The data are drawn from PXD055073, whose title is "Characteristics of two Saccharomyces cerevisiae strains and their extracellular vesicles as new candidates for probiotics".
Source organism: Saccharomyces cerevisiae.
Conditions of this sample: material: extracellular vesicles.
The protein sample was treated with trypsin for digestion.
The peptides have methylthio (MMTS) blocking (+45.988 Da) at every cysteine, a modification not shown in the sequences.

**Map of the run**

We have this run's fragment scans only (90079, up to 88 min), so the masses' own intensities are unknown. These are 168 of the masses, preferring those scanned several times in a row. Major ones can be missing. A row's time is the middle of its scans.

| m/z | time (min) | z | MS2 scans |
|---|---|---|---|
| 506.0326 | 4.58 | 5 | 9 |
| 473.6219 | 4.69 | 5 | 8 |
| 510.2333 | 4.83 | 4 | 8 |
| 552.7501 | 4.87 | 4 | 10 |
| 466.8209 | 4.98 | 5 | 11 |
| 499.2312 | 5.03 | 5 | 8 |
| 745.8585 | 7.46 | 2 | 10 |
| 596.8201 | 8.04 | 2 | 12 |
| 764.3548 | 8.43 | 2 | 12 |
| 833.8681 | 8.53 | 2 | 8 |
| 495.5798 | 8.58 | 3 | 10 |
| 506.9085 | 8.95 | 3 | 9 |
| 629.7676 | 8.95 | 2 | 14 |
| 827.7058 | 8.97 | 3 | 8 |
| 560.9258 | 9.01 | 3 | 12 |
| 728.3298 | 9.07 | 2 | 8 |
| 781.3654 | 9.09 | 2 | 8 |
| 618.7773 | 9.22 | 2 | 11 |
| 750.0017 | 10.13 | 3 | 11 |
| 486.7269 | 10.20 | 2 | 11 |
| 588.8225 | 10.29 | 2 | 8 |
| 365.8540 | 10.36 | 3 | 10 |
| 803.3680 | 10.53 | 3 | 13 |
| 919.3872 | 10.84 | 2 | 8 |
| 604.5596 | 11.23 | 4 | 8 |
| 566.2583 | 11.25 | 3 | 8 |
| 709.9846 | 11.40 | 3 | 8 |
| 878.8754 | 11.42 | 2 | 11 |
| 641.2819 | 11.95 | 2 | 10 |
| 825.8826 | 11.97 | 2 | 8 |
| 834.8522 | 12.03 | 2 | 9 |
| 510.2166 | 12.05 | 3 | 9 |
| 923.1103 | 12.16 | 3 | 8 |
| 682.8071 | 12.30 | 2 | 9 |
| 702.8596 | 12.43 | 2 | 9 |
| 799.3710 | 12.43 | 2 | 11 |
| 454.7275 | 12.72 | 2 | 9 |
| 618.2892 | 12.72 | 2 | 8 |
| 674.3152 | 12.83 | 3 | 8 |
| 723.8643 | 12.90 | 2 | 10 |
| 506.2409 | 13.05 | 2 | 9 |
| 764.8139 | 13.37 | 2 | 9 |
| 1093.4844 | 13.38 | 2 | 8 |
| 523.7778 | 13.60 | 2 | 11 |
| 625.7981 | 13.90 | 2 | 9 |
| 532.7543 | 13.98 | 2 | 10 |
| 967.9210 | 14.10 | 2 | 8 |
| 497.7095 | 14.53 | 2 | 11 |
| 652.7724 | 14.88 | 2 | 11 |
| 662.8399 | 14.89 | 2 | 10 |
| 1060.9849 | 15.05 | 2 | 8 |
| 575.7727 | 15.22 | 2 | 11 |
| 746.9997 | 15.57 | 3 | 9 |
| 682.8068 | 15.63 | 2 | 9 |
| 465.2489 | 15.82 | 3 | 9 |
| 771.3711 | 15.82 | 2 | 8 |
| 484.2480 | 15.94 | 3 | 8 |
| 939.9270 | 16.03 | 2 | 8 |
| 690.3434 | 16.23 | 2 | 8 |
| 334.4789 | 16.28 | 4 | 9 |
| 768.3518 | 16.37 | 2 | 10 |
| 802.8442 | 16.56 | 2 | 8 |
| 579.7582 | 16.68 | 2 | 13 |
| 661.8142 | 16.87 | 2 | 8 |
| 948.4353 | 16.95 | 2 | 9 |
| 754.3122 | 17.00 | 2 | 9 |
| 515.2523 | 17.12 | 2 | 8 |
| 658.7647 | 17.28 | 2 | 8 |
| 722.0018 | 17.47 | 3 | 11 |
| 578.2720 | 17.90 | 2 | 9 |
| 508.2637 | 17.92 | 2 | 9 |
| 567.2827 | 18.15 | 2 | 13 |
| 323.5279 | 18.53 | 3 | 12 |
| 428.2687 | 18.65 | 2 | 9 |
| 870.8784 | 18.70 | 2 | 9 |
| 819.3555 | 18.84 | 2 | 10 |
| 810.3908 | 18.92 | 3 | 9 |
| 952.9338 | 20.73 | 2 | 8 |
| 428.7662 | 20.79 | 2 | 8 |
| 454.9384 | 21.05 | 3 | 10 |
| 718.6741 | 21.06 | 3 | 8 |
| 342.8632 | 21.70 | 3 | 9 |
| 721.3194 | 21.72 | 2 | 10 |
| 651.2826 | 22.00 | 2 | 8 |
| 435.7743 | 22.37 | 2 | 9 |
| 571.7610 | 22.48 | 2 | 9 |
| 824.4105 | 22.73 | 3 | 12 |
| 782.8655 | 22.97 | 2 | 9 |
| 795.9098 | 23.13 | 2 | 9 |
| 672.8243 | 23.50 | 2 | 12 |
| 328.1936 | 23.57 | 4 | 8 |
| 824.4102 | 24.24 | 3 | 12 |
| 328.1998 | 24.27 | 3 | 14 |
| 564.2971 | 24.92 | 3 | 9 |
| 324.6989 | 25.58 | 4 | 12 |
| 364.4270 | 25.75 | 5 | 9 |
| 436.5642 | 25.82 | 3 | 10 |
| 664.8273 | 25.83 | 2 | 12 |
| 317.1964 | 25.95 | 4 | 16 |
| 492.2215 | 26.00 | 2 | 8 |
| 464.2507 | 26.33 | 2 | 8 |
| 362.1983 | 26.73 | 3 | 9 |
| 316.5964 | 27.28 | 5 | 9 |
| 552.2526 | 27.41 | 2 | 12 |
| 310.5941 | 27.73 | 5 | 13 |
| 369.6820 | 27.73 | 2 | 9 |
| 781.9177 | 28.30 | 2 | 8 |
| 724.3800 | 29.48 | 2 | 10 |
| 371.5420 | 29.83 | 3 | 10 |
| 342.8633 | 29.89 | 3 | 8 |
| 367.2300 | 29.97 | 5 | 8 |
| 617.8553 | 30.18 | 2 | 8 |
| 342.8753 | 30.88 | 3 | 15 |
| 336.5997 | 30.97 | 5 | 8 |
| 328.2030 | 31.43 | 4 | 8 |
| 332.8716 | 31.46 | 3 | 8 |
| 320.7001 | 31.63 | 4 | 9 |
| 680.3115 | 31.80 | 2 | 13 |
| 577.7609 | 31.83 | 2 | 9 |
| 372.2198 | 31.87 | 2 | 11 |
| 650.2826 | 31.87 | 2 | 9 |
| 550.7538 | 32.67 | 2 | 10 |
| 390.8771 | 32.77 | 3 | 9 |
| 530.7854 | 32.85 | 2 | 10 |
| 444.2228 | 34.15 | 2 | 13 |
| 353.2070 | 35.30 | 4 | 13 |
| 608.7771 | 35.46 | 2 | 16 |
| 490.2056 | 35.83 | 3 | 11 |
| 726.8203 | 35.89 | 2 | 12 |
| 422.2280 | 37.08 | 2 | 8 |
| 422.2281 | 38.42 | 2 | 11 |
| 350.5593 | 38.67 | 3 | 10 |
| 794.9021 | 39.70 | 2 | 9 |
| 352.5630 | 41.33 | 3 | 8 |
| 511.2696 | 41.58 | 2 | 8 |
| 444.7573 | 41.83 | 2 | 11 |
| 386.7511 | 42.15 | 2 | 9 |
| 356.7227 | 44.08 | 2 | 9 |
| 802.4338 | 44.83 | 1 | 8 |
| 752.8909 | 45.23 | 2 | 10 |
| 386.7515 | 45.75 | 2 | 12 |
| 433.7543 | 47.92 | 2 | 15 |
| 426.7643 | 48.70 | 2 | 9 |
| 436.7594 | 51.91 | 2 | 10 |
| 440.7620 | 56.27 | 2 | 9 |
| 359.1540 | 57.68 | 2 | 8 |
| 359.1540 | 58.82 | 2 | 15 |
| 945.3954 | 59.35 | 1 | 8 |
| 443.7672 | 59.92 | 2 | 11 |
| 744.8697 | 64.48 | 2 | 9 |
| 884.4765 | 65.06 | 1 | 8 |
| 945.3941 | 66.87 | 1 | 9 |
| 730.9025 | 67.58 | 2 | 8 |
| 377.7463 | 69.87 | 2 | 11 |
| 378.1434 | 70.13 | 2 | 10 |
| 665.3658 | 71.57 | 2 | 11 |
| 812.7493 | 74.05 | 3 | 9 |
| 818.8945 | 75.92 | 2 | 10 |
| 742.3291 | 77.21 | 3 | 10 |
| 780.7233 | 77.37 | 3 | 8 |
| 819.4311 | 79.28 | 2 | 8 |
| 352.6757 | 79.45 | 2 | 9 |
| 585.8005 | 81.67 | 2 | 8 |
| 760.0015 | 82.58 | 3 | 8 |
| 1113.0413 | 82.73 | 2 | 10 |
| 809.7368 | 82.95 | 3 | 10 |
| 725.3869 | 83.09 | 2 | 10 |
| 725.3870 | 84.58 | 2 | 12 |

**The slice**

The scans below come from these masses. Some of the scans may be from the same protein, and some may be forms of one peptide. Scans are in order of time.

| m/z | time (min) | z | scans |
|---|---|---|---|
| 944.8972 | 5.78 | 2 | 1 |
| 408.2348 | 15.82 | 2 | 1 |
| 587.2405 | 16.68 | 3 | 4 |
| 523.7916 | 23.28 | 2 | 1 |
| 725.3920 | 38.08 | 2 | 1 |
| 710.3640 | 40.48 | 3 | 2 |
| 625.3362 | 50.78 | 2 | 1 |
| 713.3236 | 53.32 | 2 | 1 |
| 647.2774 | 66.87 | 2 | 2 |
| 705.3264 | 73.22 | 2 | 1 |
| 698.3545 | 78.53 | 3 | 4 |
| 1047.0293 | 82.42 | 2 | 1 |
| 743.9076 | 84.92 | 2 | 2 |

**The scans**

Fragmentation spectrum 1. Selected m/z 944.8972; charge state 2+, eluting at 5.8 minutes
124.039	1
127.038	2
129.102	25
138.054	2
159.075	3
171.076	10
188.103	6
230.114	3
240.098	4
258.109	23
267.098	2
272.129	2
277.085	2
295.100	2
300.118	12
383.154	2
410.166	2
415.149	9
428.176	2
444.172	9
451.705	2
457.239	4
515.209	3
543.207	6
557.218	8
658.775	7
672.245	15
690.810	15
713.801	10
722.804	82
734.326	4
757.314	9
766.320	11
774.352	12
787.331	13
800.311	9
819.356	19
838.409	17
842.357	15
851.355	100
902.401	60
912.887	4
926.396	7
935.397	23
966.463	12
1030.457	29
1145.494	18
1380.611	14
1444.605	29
ID: no confident match

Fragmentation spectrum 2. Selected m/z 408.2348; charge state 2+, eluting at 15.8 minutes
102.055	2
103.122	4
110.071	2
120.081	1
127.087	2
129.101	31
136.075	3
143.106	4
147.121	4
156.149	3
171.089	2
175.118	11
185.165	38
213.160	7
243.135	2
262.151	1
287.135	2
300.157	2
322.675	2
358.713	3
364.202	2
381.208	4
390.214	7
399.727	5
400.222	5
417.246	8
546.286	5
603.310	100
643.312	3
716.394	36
ID: VLGELER, 0.99
Protein: NADPH dehydrogenase 2 (OYE2, Q03558)
Interpreted peaks: imm. E at 102.055, y1 at 175.118, a2 at 185.165, b2 at 213.160, int. EL at 243.135, y2-NH3 at 287.135, int. LGE at 300.157, y3-NH3 at 400.222, y3 at 417.246, y4 at 546.286, y5 at 603.310, y6 at 716.394

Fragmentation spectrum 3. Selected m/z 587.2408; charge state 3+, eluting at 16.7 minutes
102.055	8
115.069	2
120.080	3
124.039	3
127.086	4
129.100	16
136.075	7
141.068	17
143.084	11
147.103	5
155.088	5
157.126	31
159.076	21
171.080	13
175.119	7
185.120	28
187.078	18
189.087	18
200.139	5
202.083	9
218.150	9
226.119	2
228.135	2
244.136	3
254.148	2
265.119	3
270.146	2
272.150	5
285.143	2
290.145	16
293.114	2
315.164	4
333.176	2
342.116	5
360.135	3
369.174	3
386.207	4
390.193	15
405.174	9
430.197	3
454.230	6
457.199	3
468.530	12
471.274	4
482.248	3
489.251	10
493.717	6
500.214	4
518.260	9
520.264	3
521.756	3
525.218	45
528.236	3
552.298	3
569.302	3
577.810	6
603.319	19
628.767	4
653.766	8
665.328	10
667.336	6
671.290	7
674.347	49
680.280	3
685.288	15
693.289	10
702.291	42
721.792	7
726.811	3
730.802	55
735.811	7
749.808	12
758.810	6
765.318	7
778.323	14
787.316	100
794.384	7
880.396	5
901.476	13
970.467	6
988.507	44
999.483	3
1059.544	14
ID: no peptide assigned

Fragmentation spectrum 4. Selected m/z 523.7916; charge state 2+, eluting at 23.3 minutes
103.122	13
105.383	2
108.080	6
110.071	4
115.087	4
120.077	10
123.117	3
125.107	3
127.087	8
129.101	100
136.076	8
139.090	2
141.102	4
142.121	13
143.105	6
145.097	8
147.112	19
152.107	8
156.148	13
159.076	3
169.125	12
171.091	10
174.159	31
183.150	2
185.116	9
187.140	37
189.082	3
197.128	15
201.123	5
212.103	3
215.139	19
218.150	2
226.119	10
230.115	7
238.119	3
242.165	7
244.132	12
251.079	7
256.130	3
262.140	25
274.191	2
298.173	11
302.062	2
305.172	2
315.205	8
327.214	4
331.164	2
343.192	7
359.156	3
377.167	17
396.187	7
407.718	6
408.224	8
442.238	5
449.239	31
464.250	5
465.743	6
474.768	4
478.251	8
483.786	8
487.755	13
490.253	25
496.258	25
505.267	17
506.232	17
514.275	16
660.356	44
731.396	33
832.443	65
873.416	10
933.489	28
ID: LTTAGIIDDK, 0.99
Protein: Repressible acid phosphatase (PHO5, P00635) (or a close relative)
Interpreted peaks: y1-H2O at 129.101, y1 at 147.112, b2-H2O at 197.128, int. TAG-H2O at 212.103, b2 at 215.139, int. TAG at 230.115, y2-H2O at 244.132, y2 at 262.140, b3-H2O at 298.173, int. TTAG at 331.164, y3-H2O at 359.156, y3 at 377.167, y8-H2O^2 at 407.718, y4 at 490.253, y6 at 660.356, y7 at 731.396, y8 at 832.443, y9 at 933.489

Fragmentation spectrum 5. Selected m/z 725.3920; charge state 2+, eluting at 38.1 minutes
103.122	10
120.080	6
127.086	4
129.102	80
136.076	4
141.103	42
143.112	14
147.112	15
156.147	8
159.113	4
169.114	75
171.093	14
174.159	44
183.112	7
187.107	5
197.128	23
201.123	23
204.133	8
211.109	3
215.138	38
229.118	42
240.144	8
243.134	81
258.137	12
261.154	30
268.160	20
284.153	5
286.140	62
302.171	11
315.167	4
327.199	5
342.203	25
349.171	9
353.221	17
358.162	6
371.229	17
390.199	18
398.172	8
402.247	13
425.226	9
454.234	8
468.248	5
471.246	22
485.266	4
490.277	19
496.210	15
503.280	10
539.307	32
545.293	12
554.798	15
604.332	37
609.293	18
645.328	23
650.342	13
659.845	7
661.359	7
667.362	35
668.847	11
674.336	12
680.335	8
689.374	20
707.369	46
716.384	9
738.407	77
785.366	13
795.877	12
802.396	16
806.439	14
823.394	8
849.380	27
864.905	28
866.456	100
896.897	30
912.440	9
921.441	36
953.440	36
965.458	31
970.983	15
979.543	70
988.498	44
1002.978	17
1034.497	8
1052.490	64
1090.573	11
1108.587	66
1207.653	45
ID: LEVELQAQHNLR, 0.99
Interpreted peaks: a2 at 215.138, b2 at 243.134, b3 at 342.203, int. EVE at 358.162, y3 at 402.247, y7-NH3^2 at 425.226, b4 at 471.246, y8^2 at 490.277, y4 at 539.307, y9^2 at 554.798, y10^2 at 604.332, y5-NH3 at 650.342, y11-H2O^2 at 659.845, y5 at 667.362, y11^2 at 668.847, parent-H2O^2 at 716.384, y6 at 738.407, y7 at 866.456, y8 at 979.543, y9-H2O at 1090.573, y9 at 1108.587, y10 at 1207.653

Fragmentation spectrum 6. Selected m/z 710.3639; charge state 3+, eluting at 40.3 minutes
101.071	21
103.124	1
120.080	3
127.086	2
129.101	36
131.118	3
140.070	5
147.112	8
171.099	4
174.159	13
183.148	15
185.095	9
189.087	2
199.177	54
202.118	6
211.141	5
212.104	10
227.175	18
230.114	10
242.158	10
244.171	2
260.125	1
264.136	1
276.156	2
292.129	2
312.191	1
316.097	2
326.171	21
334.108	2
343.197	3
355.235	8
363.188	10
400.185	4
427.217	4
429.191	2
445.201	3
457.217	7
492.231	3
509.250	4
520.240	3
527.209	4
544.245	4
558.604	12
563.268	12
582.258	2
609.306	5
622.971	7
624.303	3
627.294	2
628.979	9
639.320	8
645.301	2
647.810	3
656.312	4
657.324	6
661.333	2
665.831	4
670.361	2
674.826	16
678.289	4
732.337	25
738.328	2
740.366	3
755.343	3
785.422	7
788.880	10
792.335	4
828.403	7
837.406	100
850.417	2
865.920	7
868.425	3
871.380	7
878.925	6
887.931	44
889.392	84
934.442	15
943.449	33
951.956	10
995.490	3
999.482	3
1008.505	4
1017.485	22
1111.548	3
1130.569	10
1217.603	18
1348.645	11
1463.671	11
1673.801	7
ID: LLQTPIDMSLKPNDAESEK, 0.99
Protein: Pyruvate decarboxylase isozyme 1 (PDC1, P06169)
Interpreted peaks: imm. Q at 101.071, y1-H2O at 129.101, y1 at 147.112, int. QT-CO at 202.118, int. PN at 212.104, b2 at 227.175, int. QT at 230.114, y2 at 276.156, int. TPI at 312.191, int. DMS-H2O at 316.097, int. PID at 326.171, int. DMS at 334.108, int. LQT at 343.197, b3 at 355.235, y3 at 363.188, int. TPID at 427.217, y8^2 at 445.201, y4 at 492.231, y9^2 at 509.250, int. PNDAE at 527.209, int. PIDMS at 544.245, y5 at 563.268, y11^2 at 609.306, int. PIDMSL at 657.324, y12^2 at 674.826, y6 at 678.289, y13^2 at 732.337, y14^2 at 788.880, y7 at 792.335, y15-H2O^2 at 828.403, y15^2 at 837.406, y8-H2O at 871.380, y16-H2O^2 at 878.925, y16^2 at 887.931, y8 at 889.392, y17-NH3^2 at 943.449, y17^2 at 951.956, y9-H2O at 999.482, y18^2 at 1008.505, y9 at 1017.485, y10 at 1130.569, y11 at 1217.603, y12 at 1348.645, y13 at 1463.671, y15 at 1673.801

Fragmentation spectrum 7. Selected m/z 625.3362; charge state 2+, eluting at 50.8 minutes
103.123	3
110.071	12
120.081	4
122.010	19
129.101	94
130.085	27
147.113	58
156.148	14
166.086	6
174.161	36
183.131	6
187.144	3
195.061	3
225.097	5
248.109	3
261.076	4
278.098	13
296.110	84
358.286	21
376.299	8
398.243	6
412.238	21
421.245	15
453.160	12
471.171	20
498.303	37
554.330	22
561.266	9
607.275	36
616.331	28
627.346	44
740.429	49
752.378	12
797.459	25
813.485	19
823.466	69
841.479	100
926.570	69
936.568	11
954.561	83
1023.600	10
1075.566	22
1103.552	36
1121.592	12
ID: RILDELTLCK, 0.99
Interpreted peaks: y1-H2O at 129.101, y1-NH3 at 130.085, y1 at 147.113, y2-H2O at 278.098, y2 at 296.110, b7-H2O^2 at 412.238, b7^2 at 421.245, b4 at 498.303, parent-H2O^2 at 616.331, b5 at 627.346, b6 at 740.429, a7 at 813.485, b7-H2O at 823.466, b7 at 841.479, a8 at 926.570, b8 at 954.561, a9 at 1075.566, b9 at 1103.552

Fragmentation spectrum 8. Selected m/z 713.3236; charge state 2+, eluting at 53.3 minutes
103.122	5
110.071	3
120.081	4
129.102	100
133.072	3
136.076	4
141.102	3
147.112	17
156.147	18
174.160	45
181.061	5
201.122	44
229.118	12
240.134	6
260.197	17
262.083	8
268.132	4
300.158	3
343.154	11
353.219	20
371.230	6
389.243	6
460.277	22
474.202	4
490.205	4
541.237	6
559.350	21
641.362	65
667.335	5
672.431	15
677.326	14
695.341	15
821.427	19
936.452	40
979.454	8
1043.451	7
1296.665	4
ID: DLNM[Oxidation]DCIVAEIK, 0.99
Interpreted peaks: y1-H2O at 129.102, y1 at 147.112, a2 at 201.122, b2 at 229.118, y2 at 260.197, int. VAE at 300.158, y3-H2O at 371.230, y3 at 389.243, y4 at 460.277, b4 at 490.205, y5 at 559.350, y6 at 672.431, y7 at 821.427, y8 at 936.452

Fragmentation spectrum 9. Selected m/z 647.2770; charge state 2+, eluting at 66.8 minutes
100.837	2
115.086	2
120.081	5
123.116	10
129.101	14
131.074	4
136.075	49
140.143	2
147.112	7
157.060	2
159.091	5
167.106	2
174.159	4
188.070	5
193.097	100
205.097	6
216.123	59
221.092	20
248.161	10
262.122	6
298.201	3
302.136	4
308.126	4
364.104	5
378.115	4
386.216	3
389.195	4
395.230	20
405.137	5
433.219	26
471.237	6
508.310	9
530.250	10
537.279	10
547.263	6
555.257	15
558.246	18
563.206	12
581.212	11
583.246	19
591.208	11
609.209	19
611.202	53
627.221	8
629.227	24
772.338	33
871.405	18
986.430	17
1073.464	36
ID: GYSDVCDIFTK, 0.99
Protein: Repressible acid phosphatase (PHO5, P00635)
Interpreted peaks: imm. F at 120.081, y1-H2O at 129.101, imm. Y at 136.075, y1 at 147.112, a2 at 193.097, b2 at 221.092, y2 at 248.161, int. SDV at 302.136, b3 at 308.126, int. CDI at 378.115, y3 at 395.230, b4-H2O at 405.137, y4 at 508.310, y6 at 772.338, y7 at 871.405, y8 at 986.430, y9 at 1073.464

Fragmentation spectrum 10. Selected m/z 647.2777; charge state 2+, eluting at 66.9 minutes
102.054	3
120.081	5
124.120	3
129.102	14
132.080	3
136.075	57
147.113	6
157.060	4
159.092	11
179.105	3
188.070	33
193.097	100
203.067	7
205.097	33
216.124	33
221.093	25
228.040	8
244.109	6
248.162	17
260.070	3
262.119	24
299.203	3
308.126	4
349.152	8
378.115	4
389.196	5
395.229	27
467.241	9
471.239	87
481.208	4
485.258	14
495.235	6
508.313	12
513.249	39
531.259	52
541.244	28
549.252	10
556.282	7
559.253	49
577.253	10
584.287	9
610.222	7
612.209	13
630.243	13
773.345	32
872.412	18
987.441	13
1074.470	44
The same precursor as scan 9 and at about the same time. The peaks in common include that scan's b2, b3, y1, y2, y3 and y4.
ID: GYSDVCDIFTK, 0.99
Protein: Repressible acid phosphatase (PHO5, P00635)
Interpreted peaks: imm. F at 120.081, y1-H2O at 129.102, imm. Y at 136.075, y1 at 147.113, a2 at 193.097, b2 at 221.093, y2 at 248.162, b3 at 308.126, int. CDI at 378.115, y3 at 395.229, y4 at 508.313

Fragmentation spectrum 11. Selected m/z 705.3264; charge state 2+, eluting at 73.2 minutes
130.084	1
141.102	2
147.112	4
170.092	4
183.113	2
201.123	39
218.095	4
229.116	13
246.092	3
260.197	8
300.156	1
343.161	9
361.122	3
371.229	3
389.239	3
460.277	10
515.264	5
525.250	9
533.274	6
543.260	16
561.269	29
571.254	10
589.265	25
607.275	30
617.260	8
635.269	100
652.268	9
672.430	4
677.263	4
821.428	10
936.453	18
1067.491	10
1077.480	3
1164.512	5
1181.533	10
Relative to scan 8, this peptide measures about 15.99 Da lighter. Recurring here: that scan's b2, y1, y2, y3, y4, y6, y7 and y8.
ID: DLNMDCIVAEIK, 0.99
Interpreted peaks: y1-NH3 at 130.084, y1 at 147.112, a2 at 201.123, b2 at 229.116, y2 at 260.197, int. VAE at 300.156, b3 at 343.161, y3-H2O at 371.229, y3 at 389.239, y4 at 460.277, y9-H2O^2 at 525.250, y6 at 672.430, y7 at 821.428, y8 at 936.453, y9 at 1067.491, y10-NH3 at 1164.512, y10 at 1181.533

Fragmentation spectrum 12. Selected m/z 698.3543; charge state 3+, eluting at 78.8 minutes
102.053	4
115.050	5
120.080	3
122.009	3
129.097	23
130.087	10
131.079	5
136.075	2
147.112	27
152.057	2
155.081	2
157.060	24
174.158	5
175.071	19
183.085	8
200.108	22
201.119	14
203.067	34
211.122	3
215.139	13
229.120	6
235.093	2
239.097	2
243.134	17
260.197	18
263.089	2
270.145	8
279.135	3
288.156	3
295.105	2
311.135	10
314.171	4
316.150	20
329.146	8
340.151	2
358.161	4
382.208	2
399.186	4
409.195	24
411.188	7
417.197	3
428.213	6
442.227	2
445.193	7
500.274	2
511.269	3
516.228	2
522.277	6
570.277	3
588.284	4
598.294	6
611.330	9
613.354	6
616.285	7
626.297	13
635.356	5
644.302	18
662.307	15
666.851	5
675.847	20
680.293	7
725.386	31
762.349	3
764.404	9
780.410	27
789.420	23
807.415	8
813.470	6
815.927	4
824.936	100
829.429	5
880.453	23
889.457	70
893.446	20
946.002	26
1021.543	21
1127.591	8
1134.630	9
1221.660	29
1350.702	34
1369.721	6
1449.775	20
ID: SDLEAQVESLKEELLCLK, 0.50; alternatively SDLEAQVESLKEELICLK, 0.50
Leucine and isoleucine cannot be told apart here.
Interpreted peaks, taking the likeliest candidate: y1-NH3 at 130.087, y1 at 147.112, a2 at 175.071, b2 at 203.067, int. LE-CO at 215.139, int. DL at 229.120, int. LC-CO at 235.093, int. LE at 243.134, y2 at 260.197, int. LC at 263.089, a3 at 288.156, int. EAQ-H2O at 311.135, int. LEA at 314.171, b3 at 316.150, int. EAQ at 329.146, int. DLE-H2O at 340.151, int. DLE at 358.161, y3 at 409.195, a4 at 417.197, int. EAQV at 428.213, int. LEAQ at 442.227, b4 at 445.193, int. LKEE at 500.274, y8^2 at 511.269, b5 at 516.228, y4 at 522.277, y10^2 at 611.330, y5 at 635.356, y11-H2O^2 at 666.851, y11^2 at 675.847, y12^2 at 725.386, y6 at 764.404, y13-H2O^2 at 780.410, y13^2 at 789.420, y14-H2O^2 at 815.927, y14^2 at 824.936, y15-H2O^2 at 880.453, y15^2 at 889.457, y7 at 893.446, y16^2 at 946.002, y8 at 1021.543, y9 at 1134.630, y10 at 1221.660, y11 at 1350.702, y12 at 1449.775

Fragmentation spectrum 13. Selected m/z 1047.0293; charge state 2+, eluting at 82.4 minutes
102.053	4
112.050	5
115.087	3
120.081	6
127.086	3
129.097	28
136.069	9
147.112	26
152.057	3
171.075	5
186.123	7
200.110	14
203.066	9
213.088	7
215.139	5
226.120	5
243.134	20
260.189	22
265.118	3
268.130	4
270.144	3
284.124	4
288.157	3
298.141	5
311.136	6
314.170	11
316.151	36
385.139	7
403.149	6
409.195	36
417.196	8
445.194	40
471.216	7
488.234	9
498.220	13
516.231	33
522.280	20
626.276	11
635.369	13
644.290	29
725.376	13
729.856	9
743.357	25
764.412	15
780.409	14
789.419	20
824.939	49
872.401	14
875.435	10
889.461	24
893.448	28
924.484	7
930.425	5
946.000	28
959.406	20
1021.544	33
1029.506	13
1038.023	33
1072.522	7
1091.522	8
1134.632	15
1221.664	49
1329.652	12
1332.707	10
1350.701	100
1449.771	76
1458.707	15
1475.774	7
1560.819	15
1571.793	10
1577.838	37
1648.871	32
ID: SDLEAQVESLKEELLCLK, 0.50; alternatively SDLEAQVESLKEELICLK, 0.50
Leucine and isoleucine cannot be told apart here.
Interpreted peaks, taking the likeliest candidate: y1 at 147.112, b2 at 203.066, int. LE-CO at 215.139, int. LE at 243.134, a3 at 288.157, b3-H2O at 298.141, int. LEA at 314.170, b3 at 316.151, y3 at 409.195, a4 at 417.196, b4 at 445.194, a5 at 488.234, b5-H2O at 498.220, b5 at 516.231, y4 at 522.280, b6-H2O at 626.276, y5 at 635.369, b6 at 644.290, b13^2 at 729.856, b7 at 743.357, y6 at 764.412, y13-H2O^2 at 780.409, y13^2 at 789.419, y14^2 at 824.939, b8 at 872.401, y7-H2O at 875.435, y15^2 at 889.461, y7 at 893.448, y16^2 at 946.000, y8 at 1021.544, parent-H2O^2 at 1038.023, b10 at 1072.522, y9 at 1134.632, y10 at 1221.664, b12 at 1329.652, y11-H2O at 1332.707, y11 at 1350.701, y12 at 1449.771, b13 at 1458.707, y13-NH3 at 1560.819, b14 at 1571.793, y13 at 1577.838, y14 at 1648.871

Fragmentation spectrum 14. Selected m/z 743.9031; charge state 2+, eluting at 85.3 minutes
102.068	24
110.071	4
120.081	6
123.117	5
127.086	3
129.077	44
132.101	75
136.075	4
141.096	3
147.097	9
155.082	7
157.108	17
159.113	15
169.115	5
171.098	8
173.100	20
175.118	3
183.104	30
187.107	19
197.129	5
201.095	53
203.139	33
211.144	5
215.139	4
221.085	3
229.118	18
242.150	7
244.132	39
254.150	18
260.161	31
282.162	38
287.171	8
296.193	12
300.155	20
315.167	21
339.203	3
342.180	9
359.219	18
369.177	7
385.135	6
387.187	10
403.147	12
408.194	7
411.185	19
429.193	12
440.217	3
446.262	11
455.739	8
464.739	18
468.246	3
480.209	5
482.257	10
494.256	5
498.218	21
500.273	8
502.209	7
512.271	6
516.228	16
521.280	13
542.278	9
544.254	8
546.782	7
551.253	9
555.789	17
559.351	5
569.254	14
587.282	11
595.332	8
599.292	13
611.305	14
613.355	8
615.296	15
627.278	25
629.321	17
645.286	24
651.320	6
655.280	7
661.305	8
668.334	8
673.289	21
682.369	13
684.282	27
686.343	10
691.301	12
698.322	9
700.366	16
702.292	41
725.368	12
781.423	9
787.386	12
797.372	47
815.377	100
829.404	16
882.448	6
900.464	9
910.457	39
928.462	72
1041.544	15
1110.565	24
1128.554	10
ID: EAVESADLILSVGAL, 0.99
Protein: Pyruvate decarboxylase isozyme 1 (PDC1, P06169)
Interpreted peaks: y1 at 132.101, y2 at 203.139, y3-H2O at 242.150, y3 at 260.161, b3 at 300.155, int. SVGA at 315.167, int. AVES at 387.187, int. ESAD at 403.147, b4-H2O at 411.185, b4 at 429.193, y5 at 446.262, b5-H2O at 498.218, b5 at 516.228, y6 at 559.351, b6-H2O at 569.254, b7-H2O at 684.282, b7 at 702.292, a8 at 787.386, b8-H2O at 797.372, b8 at 815.377, a9 at 900.464, b9-H2O at 910.457, b9 at 928.462, b10 at 1041.544, b11-H2O at 1110.565

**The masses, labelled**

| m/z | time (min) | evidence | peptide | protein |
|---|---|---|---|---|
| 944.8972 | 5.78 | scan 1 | not assigned | - |
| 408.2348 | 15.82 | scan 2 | VLGELER | OYE2 |
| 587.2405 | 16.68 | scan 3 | not assigned | - |
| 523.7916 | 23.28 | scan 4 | LTTAGIIDDK | PHO5 (or a close relative) |
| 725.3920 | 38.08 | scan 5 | LEVELQAQHNLR | - |
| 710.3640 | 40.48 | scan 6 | LLQTPIDMSLKPNDAESEK | PDC1 |
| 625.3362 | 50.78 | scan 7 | RILDELTLCK | - |
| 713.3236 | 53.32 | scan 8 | DLNM[Oxidation]DCIVAEIK | - |
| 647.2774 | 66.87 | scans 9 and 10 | GYSDVCDIFTK | PHO5 |
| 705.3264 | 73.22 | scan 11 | DLNMDCIVAEIK | - |
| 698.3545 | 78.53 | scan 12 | SDLEAQVESLKEELLCLK (I or L uncertain) | - |
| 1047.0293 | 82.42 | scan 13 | SDLEAQVESLKEELLCLK (I or L uncertain) | - |
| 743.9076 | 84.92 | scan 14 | EAVESADLILSVGAL | PDC1 |

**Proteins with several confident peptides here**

- Scans 4, 9 and 10: 2 peptides of Repressible acid phosphatase (PHO5, P00635). These scans cover residues 271-281 and 345-354 of its 467 residues. 1 of the peptides could also come from a close relative.
- Scans 6 and 14: 2 peptides of Pyruvate decarboxylase isozyme 1 (PDC1, P06169). These scans cover residues 180-198 and 274-288 of its 563 residues.